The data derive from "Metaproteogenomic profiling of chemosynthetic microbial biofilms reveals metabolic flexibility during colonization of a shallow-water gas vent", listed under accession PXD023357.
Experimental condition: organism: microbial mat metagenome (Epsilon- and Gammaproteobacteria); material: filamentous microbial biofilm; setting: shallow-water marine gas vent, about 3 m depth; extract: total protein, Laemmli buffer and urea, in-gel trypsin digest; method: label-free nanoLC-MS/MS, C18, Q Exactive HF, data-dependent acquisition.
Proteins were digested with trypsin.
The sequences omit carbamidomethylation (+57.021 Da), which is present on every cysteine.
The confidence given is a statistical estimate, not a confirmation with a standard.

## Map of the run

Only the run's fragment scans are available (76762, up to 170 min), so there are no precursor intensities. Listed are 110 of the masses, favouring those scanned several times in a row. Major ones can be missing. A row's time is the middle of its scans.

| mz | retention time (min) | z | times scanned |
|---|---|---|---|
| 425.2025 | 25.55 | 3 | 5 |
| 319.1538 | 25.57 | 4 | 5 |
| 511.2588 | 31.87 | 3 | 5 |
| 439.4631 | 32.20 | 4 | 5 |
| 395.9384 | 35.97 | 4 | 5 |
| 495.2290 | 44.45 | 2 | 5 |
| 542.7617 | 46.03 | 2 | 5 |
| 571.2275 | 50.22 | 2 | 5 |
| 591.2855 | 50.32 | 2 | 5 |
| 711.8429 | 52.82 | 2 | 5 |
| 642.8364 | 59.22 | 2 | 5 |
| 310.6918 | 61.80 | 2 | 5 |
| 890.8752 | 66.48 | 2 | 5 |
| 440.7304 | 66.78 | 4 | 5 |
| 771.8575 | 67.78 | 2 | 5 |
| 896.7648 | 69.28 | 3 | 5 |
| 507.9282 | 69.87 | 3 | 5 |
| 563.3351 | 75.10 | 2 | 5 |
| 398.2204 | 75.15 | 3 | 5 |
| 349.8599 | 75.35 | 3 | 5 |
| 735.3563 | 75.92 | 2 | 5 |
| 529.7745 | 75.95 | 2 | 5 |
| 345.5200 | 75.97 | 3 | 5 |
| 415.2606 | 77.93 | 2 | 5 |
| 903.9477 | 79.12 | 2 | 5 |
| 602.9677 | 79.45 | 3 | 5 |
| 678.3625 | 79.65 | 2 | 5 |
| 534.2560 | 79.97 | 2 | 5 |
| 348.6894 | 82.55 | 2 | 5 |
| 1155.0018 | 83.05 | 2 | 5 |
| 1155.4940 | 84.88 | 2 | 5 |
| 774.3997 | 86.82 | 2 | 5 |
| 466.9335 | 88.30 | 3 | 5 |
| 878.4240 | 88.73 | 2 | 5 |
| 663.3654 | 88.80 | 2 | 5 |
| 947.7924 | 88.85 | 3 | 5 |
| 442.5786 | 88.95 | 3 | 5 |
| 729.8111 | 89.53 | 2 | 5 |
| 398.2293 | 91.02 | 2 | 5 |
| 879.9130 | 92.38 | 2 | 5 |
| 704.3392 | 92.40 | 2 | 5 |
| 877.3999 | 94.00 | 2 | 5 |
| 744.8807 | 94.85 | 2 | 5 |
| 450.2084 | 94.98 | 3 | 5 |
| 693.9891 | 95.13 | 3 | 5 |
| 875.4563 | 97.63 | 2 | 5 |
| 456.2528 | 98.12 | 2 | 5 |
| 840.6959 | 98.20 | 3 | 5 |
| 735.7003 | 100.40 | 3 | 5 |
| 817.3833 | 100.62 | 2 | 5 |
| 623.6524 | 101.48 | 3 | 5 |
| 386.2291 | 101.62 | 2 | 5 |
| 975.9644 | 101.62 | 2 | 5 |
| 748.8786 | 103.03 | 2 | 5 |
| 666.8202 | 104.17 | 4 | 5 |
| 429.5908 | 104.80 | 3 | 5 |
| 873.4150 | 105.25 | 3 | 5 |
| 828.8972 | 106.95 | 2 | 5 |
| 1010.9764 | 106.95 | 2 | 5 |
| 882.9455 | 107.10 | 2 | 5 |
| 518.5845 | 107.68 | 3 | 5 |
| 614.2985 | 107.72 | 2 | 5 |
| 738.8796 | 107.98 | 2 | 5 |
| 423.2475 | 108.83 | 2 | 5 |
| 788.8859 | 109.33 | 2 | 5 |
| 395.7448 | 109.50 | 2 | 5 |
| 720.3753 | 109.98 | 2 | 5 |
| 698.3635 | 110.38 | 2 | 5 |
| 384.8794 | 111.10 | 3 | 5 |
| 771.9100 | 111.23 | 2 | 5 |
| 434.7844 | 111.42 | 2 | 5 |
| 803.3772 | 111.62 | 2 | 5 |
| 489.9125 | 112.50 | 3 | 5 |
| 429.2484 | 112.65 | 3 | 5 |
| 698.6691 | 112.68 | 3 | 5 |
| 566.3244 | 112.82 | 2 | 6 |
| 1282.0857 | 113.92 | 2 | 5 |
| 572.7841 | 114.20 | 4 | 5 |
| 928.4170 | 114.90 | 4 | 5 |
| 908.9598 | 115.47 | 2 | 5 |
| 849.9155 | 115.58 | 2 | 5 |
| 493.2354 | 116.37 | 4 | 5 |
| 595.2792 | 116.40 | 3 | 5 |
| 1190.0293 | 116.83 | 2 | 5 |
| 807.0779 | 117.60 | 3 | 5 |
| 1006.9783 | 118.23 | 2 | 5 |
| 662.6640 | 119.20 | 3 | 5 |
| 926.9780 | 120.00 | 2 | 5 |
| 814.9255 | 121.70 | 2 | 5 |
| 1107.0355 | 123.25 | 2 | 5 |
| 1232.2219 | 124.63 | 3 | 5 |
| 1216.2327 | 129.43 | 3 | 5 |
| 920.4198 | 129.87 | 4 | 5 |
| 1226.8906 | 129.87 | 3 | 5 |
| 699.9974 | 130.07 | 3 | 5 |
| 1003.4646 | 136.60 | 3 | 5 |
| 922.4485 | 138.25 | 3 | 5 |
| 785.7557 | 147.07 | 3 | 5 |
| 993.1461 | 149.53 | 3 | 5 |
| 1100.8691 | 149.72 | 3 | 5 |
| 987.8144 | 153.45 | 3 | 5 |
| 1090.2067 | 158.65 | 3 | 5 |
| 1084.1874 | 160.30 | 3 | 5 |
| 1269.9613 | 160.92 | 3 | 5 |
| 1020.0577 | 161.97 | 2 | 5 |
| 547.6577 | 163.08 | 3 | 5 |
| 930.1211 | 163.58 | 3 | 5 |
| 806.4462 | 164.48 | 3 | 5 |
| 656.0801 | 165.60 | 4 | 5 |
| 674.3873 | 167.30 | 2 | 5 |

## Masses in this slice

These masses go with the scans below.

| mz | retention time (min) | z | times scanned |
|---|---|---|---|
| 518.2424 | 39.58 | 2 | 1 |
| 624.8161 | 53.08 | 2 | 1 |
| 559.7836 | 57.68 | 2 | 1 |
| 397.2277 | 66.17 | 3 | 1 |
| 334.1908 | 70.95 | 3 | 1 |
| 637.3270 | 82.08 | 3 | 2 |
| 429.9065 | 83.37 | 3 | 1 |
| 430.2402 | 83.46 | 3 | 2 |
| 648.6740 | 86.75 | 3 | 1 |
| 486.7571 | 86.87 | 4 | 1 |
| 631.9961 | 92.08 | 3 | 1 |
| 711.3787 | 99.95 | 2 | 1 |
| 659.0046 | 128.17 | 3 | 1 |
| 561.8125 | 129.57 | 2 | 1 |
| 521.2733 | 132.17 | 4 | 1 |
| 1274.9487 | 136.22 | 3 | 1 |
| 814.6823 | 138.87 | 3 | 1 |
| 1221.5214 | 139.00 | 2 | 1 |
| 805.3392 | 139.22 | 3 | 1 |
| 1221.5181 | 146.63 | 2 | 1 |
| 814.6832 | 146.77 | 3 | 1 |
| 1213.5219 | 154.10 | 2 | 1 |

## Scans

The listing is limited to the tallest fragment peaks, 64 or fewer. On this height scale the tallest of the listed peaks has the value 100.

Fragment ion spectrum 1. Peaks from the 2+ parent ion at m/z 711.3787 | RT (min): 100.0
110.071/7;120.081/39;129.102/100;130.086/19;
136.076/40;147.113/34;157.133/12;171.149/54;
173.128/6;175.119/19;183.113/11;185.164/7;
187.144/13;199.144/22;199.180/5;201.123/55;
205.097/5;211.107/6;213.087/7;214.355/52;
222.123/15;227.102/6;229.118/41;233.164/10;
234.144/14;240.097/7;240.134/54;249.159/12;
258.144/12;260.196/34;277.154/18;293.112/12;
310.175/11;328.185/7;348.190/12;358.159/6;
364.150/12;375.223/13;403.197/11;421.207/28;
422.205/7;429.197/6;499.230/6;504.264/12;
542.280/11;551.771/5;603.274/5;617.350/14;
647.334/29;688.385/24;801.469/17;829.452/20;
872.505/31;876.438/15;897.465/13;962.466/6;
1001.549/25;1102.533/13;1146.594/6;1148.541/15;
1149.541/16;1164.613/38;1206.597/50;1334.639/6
Best candidate: EKYEALAIEDIK, 99%
Assigned peaks: 147.113: y1, 260.196: y2, 375.223: y3, 504.264: y4, 617.350: y5, 688.385: y6, 801.469: y7, 872.505: y8, 1001.549: y9, 1164.613: y10, 258.144: b2, 421.207: b3, 129.102: y1-H2O, 130.086: y1-NH3, 1146.594: y10-H2O, 240.134: b2-H2O, 403.197: b3-H2O, 603.274: b5-H2O, 358.159: internal IED, 364.150: internal YEA, 429.197: internal AIED, 136.076: Y immonium

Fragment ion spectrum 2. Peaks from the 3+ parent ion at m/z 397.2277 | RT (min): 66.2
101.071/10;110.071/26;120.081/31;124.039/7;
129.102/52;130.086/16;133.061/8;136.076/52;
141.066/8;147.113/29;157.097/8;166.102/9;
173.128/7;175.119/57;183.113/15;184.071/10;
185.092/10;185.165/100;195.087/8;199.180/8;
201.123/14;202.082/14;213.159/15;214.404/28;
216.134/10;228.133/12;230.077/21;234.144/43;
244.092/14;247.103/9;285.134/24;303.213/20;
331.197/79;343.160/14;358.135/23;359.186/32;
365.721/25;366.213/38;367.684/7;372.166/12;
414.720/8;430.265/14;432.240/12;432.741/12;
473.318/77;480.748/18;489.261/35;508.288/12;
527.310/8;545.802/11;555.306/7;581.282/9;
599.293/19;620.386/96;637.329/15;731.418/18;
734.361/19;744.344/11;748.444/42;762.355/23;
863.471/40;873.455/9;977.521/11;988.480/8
Best candidate: no confident match

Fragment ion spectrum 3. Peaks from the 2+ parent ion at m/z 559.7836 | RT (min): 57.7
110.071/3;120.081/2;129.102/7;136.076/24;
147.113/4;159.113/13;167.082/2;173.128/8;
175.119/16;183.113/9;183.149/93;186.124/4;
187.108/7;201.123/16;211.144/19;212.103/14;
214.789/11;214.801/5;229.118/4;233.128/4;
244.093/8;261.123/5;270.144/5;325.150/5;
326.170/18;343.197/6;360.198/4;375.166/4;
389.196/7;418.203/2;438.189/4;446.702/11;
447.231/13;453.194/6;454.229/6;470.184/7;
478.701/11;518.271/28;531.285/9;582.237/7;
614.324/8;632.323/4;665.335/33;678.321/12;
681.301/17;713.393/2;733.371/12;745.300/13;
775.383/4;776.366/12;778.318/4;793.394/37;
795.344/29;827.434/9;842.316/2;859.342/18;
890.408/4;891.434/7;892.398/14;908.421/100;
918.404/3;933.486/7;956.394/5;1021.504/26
Best candidate: PIDQFASANR, 99%
Assigned peaks: 175.119: y1, 360.198: y3, 447.231: y4, 518.271: y5, 665.335: y6, 793.394: y7, 908.421: y8, 1021.504: y9, 211.144: b2, 326.170: b3, 454.229: b4, 775.383: y7-H2O, 776.366: y7-NH3, 890.408: y8-H2O, 183.149: a2, 201.123: internal ID-CO, 229.118: internal ID, 244.093: internal DQ, 120.081: F immonium

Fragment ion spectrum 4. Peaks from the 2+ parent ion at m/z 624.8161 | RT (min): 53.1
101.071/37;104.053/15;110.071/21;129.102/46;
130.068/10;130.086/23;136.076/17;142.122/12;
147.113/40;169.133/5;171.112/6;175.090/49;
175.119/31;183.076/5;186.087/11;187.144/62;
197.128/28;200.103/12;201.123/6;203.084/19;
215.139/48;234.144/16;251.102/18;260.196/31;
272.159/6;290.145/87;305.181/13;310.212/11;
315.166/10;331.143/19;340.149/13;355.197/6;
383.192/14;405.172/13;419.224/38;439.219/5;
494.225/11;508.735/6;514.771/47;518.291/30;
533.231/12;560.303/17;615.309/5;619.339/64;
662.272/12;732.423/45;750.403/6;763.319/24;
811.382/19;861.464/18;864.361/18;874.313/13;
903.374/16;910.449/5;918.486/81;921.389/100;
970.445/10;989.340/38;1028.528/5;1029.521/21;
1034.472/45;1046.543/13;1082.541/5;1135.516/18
Best candidate: MAQGEISINASK, 99%
Assigned peaks: 147.113: y1, 234.144: y2, 305.181: y3, 419.224: y4, 619.339: y6, 732.423: y7, 861.464: y8, 918.486: y9, 1046.543: y10, 203.084: b2, 331.143: b3, 129.102: y1-H2O, 130.086: y1-NH3, 1028.528: y10-H2O, 1029.521: y10-NH3, 514.771: y10-H2O 2+, 175.090: a2, 315.166: internal SIN, 101.071: Q immonium, 104.053: M immonium

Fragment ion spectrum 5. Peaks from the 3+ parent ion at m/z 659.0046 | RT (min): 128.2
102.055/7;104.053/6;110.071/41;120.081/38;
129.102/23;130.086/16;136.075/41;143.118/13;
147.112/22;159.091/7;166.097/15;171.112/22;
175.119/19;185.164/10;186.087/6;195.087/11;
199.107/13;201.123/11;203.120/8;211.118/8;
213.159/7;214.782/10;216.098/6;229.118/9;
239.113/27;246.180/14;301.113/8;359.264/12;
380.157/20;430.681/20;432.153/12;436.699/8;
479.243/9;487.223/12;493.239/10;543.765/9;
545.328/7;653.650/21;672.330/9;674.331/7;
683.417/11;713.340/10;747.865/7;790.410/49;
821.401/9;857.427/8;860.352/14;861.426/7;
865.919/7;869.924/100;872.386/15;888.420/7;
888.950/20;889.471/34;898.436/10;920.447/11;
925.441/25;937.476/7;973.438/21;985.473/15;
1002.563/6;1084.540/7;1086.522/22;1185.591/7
Best candidate: TPGMSRDDLLVMNADIVK, 99%
Assigned peaks: 147.112: y1, 246.180: y2, 359.264: y3, 545.328: y5, 790.410: y7, 889.471: y8, 1002.563: y9, 888.950: y16 2+, 937.476: y17 2+, 199.107: b2, 860.352: b8, 430.681: b8 2+, 973.438: b9, 487.223: b9 2+, 1086.522: b10, 543.765: b10 2+, 1185.591: b11, 129.102: y1-H2O, 130.086: y1-NH3, 171.112: a2, 301.113: internal NAD, 432.153: internal MNAD, 104.053: M immonium

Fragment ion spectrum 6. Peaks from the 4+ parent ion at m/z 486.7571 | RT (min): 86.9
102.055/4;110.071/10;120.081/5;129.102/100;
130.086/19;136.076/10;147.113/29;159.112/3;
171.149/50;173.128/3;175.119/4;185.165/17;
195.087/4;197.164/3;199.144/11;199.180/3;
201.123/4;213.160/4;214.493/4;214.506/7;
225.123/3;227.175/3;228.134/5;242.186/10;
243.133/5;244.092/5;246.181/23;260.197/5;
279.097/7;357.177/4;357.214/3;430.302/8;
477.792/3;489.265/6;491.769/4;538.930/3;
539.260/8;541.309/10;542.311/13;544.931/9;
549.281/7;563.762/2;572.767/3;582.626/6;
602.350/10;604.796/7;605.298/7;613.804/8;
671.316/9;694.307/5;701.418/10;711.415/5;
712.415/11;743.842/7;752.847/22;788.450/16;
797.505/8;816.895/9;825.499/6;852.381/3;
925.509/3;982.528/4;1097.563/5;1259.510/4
Best candidate: VVLKYDEN[Deamidated]GHSVINEVK, 50%; alternatively VVIKYDEN[Deamidated]GHSVINEVK, 50%
Assigned peaks for the first candidate: 147.113: y1, 246.181: y2, 489.265: y4, 602.350: y5, 701.418: y6, 788.450: y7, 925.509: y8, 982.528: y9, 491.769: y9 2+, 1097.563: y10, 549.281: y10 2+, 613.804: y11 2+, 671.316: y12 2+, 752.847: y13 2+, 816.895: y14 2+, 544.931: y14 3+, 582.626: y15 3+, 199.144: b2, 129.102: y1-H2O, 130.086: y1-NH3, 357.214: y3-H2O, 604.796: y11-H2O 2+, 743.842: y13-H2O 2+, 171.149: a2, 185.165: internal VL-CO, 195.087: internal GH, 213.160: internal VL, 228.134: internal IN, 242.186: internal LK, 244.092: internal NE, 279.097: internal YD, 357.177: internal INE, 102.055: E immonium, 110.071: H immonium, 136.076: Y immonium, 605.298: y11-H2O 2+ isotope

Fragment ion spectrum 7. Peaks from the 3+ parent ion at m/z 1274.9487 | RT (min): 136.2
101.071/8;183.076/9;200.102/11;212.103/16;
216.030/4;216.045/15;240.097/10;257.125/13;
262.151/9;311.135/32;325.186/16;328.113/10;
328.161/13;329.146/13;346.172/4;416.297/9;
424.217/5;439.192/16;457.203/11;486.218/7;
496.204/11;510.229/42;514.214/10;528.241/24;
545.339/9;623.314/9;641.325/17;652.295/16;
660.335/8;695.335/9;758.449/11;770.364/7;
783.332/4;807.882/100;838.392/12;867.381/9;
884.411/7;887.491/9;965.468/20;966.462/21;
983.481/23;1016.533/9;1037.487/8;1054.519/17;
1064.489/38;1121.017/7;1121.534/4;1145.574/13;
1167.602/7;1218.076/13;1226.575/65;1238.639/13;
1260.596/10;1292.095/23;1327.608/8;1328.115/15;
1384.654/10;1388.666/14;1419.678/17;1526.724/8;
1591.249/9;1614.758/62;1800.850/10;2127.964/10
Best candidate: no peptide assigned

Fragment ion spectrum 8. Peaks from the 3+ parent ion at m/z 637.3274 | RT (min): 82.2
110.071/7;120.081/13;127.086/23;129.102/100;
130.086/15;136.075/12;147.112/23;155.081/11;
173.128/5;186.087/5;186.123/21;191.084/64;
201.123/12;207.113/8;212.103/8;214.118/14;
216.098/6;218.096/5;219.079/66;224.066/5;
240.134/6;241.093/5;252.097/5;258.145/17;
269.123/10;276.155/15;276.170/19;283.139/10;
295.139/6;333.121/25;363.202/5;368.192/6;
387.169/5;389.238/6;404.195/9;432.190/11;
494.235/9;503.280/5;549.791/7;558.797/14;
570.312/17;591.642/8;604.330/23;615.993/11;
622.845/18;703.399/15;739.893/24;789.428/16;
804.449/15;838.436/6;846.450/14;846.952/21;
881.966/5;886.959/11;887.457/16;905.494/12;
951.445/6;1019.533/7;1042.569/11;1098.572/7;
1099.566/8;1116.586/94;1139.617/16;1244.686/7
Best candidate: M[Oxidation]ANVSFKPNTTVTNIEK, 99%
Assigned peaks: 147.112: y1, 276.155: y2, 389.238: y3, 503.280: y4, 604.330: y5, 703.399: y6, 804.449: y7, 905.494: y8, 1019.533: y9, 1116.586: y10, 558.797: y10 2+, 1244.686: y11, 622.845: y11 2+, 739.893: y13 2+, 789.428: y14 2+, 846.450: y15 2+, 881.966: y16 2+, 219.079: b2, 333.121: b3, 432.190: b4, 129.102: y1-H2O, 130.086: y1-NH3, 258.145: y2-H2O, 1098.572: y10-H2O, 1099.566: y10-NH3, 549.791: y10-H2O 2+, 155.081: b2-CH4SO, 269.123: b3-CH4SO, 368.192: b4-CH4SO, 494.235: b9-H2O 2+, 191.084: a2, 404.195: a4, 615.993: parent-CH4SO 3+, 173.128: internal TV-CO, 186.087: internal AN, 186.123: internal NV-CO, 201.123: internal TV, 212.103: internal PN, 214.118: internal NV, 216.098: internal NT, 276.170: internal FK, 363.202: internal SFK, 120.081: F immonium, 846.952: y15 2+ isotope

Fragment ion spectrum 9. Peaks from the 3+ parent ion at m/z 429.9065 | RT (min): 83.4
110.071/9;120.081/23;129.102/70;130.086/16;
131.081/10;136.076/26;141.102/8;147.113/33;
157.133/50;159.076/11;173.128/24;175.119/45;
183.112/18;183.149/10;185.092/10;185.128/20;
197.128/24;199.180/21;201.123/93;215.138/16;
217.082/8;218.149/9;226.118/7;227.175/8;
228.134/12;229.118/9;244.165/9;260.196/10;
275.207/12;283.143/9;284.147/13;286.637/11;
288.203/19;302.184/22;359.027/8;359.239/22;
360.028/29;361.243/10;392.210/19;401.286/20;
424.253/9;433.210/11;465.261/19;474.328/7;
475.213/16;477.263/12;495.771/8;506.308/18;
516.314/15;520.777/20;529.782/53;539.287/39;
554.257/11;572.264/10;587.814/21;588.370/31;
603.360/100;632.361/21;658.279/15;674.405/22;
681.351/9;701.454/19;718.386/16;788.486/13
Best candidate: IPSGSKDPFALR, 99%
Assigned peaks: 175.119: y1, 288.203: y2, 359.239: y3, 506.308: y4, 603.360: y5, 302.184: y5 2+, 718.386: y6, 495.771: y9 2+, 539.287: y10 2+, 587.814: y11 2+, 392.210: y11 3+, 183.149: a2, 572.264: internal PSGSKD, 120.081: F immonium

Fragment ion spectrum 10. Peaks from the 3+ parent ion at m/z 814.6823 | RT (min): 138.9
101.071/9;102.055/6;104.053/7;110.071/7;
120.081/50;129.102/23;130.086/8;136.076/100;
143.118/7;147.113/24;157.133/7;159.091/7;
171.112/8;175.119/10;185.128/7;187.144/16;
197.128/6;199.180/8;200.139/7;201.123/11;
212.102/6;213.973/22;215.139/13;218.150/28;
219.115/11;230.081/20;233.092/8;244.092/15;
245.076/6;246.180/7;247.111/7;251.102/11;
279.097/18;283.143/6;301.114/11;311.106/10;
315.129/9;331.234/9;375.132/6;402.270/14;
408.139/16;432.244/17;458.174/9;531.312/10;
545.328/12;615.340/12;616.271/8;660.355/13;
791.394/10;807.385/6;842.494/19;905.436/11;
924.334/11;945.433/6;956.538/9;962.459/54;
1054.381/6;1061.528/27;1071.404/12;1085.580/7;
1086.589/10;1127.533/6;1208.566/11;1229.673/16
Best candidate: unknown

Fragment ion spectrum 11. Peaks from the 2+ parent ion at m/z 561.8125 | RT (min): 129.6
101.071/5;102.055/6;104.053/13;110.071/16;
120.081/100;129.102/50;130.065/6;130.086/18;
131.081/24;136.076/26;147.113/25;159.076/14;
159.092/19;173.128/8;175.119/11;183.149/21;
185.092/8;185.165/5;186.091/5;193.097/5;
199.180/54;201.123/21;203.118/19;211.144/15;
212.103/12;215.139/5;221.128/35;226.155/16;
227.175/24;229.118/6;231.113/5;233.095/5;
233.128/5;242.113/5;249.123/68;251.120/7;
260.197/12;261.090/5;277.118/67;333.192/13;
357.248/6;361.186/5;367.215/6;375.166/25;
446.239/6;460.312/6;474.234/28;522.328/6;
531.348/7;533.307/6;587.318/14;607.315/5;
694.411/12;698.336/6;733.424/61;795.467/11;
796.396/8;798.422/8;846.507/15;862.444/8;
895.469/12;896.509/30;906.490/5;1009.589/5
Best candidate: FEIPNYVIK, 80%
Assigned peaks: 147.113: y1, 260.197: y2, 522.328: y4, 733.424: y6, 367.215: y6 2+, 846.507: y7, 277.118: b2, 129.102: y1-H2O, 130.086: y1-NH3, 249.123: a2, 375.166: internal PNY, 474.234: internal PNYV, 587.318: internal PNYVI, 102.055: E immonium, 120.081: F immonium, 136.076: Y immonium

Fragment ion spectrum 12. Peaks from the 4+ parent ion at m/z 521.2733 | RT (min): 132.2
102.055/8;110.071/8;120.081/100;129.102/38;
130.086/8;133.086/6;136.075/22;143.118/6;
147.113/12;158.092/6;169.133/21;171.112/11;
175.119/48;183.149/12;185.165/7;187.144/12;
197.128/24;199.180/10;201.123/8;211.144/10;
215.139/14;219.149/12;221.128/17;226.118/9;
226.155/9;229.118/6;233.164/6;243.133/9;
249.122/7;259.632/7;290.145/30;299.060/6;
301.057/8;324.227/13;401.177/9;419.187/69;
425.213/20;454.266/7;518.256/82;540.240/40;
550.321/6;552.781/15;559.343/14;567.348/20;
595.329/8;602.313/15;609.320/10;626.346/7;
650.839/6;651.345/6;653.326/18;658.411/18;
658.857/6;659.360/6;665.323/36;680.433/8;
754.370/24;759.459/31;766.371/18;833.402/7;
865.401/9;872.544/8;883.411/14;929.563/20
Best candidate: VPQ[Deamidated]EKSYKELITFVEDR, 85%
Assigned peaks: 175.119: y1, 290.145: y2, 419.187: y3, 518.256: y4, 259.632: y4 2+, 665.323: y5, 766.371: y6, 197.128: b2, 833.402: b7, 602.313: b10 2+, 658.857: b11 2+, 158.092: y1-NH3, 401.177: y3-H2O, 552.781: y9-NH3 2+, 169.133: a2, 187.144: internal IT-CO, 201.123: internal VE-CO, 215.139: internal IT, 221.128: internal TF-CO, 229.118: internal VE, 243.133: internal EL, 249.122: internal TF, 102.055: E immonium, 120.081: F immonium, 136.075: Y immonium, 659.360: b11 2+ isotope

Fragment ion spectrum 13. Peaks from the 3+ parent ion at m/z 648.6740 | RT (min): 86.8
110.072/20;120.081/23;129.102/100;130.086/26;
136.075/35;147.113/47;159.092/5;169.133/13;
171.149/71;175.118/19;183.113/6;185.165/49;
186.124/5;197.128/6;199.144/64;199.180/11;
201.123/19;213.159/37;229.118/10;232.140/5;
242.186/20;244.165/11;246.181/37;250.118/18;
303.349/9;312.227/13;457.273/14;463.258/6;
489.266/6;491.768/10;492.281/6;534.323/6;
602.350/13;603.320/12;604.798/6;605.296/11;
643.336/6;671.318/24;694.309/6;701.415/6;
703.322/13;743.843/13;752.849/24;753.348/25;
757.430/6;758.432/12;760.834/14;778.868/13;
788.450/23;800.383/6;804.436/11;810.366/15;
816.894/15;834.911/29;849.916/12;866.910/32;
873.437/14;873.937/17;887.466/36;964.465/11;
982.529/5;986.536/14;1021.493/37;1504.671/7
Best candidate: VVLKYDEN[Deamidated]GHSVINEVK, 50%; alternatively VVIKYDEN[Deamidated]GHSVINEVK, 50%
Assigned peaks for the first candidate: 147.113: y1, 246.181: y2, 489.266: y4, 602.350: y5, 701.415: y6, 788.450: y7, 463.258: y8 2+, 982.529: y9, 491.768: y9 2+, 671.318: y12 2+, 752.849: y13 2+, 816.894: y14 2+, 873.437: y15 2+, 199.144: b2, 312.227: b3, 849.916: b15 2+, 129.102: y1-H2O, 130.086: y1-NH3, 604.798: y11-H2O 2+, 605.296: y11-NH3 2+, 743.843: y13-H2O 2+, 171.149: a2, 185.165: internal VL-CO, 201.123: internal EV-CO, 213.159: internal VL, 229.118: internal EV, 242.186: internal LK, 110.072: H immonium, 136.075: Y immonium, 753.348: y13 2+ isotope, 873.937: y15 2+ isotope

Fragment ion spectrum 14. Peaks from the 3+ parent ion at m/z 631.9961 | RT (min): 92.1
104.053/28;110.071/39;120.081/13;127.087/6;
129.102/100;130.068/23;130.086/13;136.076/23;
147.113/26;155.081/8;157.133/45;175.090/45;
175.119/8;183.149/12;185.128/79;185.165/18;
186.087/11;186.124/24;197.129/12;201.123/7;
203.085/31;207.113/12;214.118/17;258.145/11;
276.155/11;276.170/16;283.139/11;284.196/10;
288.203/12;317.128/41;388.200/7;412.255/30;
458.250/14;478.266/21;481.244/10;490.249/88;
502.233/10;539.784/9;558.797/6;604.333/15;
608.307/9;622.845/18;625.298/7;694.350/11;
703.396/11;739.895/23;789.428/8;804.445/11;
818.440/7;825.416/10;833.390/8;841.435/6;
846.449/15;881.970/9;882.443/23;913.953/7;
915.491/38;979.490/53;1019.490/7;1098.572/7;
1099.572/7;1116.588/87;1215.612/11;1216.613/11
Relative to scan 8, this peptide measures about 15.99 Da lighter. Shared peaks include that scan's y7, y10, y10 2+, y11 2+, y13 2+, y14 2+, y15 2+ and y16 2+. Moved by the same mass: scan 8's b2 to 203.085, b3 to 317.128.
Best candidate: MANVSFKPNTTVTNIEK, 99%
Assigned peaks: 147.113: y1, 276.155: y2, 604.333: y5, 703.396: y6, 804.445: y7, 1116.588: y10, 558.797: y10 2+, 622.845: y11 2+, 739.895: y13 2+, 789.428: y14 2+, 846.449: y15 2+, 881.970: y16 2+, 203.085: b2, 317.128: b3, 129.102: y1-H2O, 130.086: y1-NH3, 258.145: y2-H2O, 130.068: y2-NH3 2+, 1098.572: y10-H2O, 175.090: a2, 104.053: M immonium, 120.081: F immonium, 1099.572: y10-H2O isotope

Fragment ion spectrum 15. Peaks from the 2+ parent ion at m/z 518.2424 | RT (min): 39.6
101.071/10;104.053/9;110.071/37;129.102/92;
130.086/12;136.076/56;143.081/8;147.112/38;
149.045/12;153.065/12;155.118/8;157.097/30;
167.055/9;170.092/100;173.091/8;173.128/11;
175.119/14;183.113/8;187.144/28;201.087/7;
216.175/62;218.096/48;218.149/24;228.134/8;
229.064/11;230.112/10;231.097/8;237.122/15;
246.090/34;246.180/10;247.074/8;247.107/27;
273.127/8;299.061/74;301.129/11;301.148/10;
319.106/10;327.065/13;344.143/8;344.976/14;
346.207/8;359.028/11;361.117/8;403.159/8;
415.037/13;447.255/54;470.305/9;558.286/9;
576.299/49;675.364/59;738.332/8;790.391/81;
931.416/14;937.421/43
Best candidate: NMDVETQAK, 99%
Assigned peaks: 147.112: y1, 218.149: y2, 346.207: y3, 447.255: y4, 576.299: y5, 675.364: y6, 790.391: y7, 246.090: b2, 361.117: b3, 129.102: y1-H2O, 130.086: y1-NH3, 558.286: y5-H2O, 229.064: b2-NH3, 218.096: a2, 301.148: internal TQA, 344.143: internal DVE, 101.071: Q immonium, 104.053: M immonium

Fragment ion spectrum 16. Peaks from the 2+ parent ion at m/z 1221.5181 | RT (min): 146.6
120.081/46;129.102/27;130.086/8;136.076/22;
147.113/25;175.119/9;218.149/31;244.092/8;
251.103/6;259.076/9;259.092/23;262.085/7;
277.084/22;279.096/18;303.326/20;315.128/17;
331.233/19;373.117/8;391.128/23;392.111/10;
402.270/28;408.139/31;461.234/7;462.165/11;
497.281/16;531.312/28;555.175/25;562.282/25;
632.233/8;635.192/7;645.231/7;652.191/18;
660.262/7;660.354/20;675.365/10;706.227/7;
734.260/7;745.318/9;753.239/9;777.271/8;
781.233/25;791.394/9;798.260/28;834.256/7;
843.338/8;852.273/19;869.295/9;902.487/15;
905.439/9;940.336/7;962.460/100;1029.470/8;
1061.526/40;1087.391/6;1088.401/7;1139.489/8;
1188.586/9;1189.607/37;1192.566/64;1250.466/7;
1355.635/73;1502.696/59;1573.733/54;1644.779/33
Best candidate: unidentified

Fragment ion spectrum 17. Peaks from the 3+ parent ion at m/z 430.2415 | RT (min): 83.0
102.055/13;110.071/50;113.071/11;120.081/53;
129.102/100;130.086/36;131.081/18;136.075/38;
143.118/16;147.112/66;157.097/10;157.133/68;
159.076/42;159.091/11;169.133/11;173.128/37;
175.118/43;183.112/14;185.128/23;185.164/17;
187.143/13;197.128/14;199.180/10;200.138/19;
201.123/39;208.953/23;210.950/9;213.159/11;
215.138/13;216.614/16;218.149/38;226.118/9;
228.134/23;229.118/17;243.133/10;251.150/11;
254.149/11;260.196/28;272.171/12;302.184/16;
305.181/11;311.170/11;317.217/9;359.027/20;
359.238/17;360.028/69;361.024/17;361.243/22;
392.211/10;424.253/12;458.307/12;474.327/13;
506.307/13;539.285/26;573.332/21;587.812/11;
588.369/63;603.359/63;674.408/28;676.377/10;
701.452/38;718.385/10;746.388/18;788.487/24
Best candidate: IPSGSKDPFALR at M+1, 99%
Assigned peaks: 175.118: y1, 359.238: y3, 506.307: y4, 603.359: y5, 302.184: y5 2+, 718.385: y6, 539.285: y10 2+, 587.812: y11 2+, 392.211: y11 3+, 120.081: F immonium

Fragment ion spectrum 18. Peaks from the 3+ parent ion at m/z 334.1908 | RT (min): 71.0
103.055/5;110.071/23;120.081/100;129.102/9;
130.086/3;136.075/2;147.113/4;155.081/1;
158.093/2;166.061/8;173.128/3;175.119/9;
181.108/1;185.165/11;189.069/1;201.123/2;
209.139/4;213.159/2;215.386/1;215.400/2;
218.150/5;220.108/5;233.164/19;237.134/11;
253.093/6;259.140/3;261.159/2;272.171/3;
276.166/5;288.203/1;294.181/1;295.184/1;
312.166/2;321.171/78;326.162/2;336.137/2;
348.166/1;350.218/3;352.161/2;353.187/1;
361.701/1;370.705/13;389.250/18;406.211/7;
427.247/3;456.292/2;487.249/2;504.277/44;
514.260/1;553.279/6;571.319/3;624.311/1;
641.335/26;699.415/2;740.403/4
Best candidate: FIVHDLTR, 99%
Assigned peaks: 175.119: y1, 276.166: y2, 389.250: y3, 504.277: y4, 641.335: y5, 321.171: y5 2+, 740.403: y6, 370.705: y6 2+, 427.247: y7 2+, 261.159: b2, 158.093: y1-NH3, 259.140: y2-NH3, 487.249: y4-NH3, 624.311: y5-NH3, 312.166: y5-H2O 2+, 361.701: y6-H2O 2+, 233.164: a2, 185.165: internal IV-CO, 209.139: internal VH-CO, 213.159: internal IV, 237.134: internal VH, 253.093: internal HD, 350.218: internal IVH, 352.161: internal VHD, 110.071: H immonium, 120.081: F immonium

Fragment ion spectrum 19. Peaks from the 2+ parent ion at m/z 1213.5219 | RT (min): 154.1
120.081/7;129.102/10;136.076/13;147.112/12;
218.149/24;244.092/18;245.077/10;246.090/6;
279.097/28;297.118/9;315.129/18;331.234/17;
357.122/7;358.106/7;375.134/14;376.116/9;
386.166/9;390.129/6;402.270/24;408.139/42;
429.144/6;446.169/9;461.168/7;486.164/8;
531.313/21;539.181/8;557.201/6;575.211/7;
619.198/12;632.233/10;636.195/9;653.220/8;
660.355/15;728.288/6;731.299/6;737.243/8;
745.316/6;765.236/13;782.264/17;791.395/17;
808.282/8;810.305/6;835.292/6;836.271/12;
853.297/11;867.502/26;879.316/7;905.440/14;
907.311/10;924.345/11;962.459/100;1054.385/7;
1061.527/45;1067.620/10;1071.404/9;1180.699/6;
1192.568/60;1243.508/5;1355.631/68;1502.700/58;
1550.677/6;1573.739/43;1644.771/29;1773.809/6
Best candidate: unidentified

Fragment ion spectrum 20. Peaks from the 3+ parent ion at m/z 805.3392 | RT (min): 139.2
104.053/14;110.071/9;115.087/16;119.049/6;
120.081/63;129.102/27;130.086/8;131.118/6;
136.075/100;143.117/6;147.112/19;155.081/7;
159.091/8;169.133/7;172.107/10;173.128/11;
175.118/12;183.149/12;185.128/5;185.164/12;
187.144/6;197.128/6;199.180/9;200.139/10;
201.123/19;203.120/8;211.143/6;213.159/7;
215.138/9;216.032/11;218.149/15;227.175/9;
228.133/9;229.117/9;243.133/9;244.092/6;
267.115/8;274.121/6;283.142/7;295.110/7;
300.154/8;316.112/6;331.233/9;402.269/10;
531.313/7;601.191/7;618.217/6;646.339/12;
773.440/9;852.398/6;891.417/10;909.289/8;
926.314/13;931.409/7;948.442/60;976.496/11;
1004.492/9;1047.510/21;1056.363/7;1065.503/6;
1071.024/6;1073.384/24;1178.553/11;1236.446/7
Best candidate: YDDM[Oxidation]NEAAFYMVGNMDEAIAK, 99%
Assigned peaks: 147.112: y1, 218.149: y2, 331.233: y3, 402.269: y4, 531.313: y5, 646.339: y6, 891.417: y8, 948.442: y9, 1047.510: y10, 1178.553: y11, 926.314: b8, 1073.384: b9, 1236.446: b10, 129.102: y1-H2O, 130.086: y1-NH3, 200.139: y2-H2O, 201.123: y2-NH3, 931.409: y9-NH3, 909.289: b8-NH3, 1056.363: b9-NH3, 185.128: internal AI, 244.092: internal NE, 267.115: internal YM-CO, 295.110: internal YM, 316.112: internal DEA, 104.053: M immonium, 120.081: F immonium, 136.075: Y immonium

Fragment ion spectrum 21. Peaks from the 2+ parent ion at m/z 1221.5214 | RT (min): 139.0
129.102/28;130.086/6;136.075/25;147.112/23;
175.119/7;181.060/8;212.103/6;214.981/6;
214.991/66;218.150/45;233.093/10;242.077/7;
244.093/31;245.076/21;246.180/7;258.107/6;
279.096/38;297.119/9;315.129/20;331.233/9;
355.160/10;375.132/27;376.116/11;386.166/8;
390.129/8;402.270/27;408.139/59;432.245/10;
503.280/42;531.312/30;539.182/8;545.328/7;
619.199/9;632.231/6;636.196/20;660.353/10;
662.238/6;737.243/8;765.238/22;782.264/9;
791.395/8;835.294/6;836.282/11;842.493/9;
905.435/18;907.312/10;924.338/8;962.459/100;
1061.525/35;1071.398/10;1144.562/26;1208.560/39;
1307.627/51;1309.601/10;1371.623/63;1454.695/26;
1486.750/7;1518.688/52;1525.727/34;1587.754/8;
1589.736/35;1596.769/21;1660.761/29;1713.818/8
Best candidate: unassigned

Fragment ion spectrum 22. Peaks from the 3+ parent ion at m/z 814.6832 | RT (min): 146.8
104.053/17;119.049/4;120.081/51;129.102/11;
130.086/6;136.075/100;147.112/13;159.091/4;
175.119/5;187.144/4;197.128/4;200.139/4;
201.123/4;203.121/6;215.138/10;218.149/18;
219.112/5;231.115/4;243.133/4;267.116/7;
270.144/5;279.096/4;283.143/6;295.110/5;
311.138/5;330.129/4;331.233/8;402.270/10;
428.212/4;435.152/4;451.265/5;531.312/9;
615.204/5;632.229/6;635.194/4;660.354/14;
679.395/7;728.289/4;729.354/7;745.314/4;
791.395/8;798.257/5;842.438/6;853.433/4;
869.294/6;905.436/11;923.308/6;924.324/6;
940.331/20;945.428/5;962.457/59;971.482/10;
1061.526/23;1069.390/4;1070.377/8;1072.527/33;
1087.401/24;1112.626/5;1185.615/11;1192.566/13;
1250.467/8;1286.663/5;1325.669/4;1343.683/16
Best candidate: none found

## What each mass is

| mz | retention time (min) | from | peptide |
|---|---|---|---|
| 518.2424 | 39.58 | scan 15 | NMDVETQAK |
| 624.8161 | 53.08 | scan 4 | MAQGEISINASK |
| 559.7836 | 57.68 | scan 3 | PIDQFASANR |
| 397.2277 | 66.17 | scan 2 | no label |
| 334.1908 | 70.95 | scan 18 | FIVHDLTR |
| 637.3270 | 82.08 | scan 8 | M[Oxidation]ANVSFKPNTTVTNIEK |
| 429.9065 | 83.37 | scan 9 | IPSGSKDPFALR |
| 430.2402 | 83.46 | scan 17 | IPSGSKDPFALR at M+1 |
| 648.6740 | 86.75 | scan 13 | VVLKYDEN[Deamidated]GHSVINEVK (I or L uncertain) |
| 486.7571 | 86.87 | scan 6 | VVLKYDEN[Deamidated]GHSVINEVK (I or L uncertain) |
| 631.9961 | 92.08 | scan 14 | MANVSFKPNTTVTNIEK |
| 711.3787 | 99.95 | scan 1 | EKYEALAIEDIK |
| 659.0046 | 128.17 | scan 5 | TPGMSRDDLLVMNADIVK |
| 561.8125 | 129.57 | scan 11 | FEIPNYVIK (uncertain) |
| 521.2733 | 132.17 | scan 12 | VPQ[Deamidated]EKSYKELITFVEDR |
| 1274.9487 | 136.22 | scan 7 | no label |
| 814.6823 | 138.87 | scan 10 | no label |
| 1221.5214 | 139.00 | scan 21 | no label |
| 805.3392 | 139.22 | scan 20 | YDDM[Oxidation]NEAAFYMVGNMDEAIAK |
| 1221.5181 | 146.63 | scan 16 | no label |
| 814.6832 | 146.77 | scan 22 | no label |
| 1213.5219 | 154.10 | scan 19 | no label |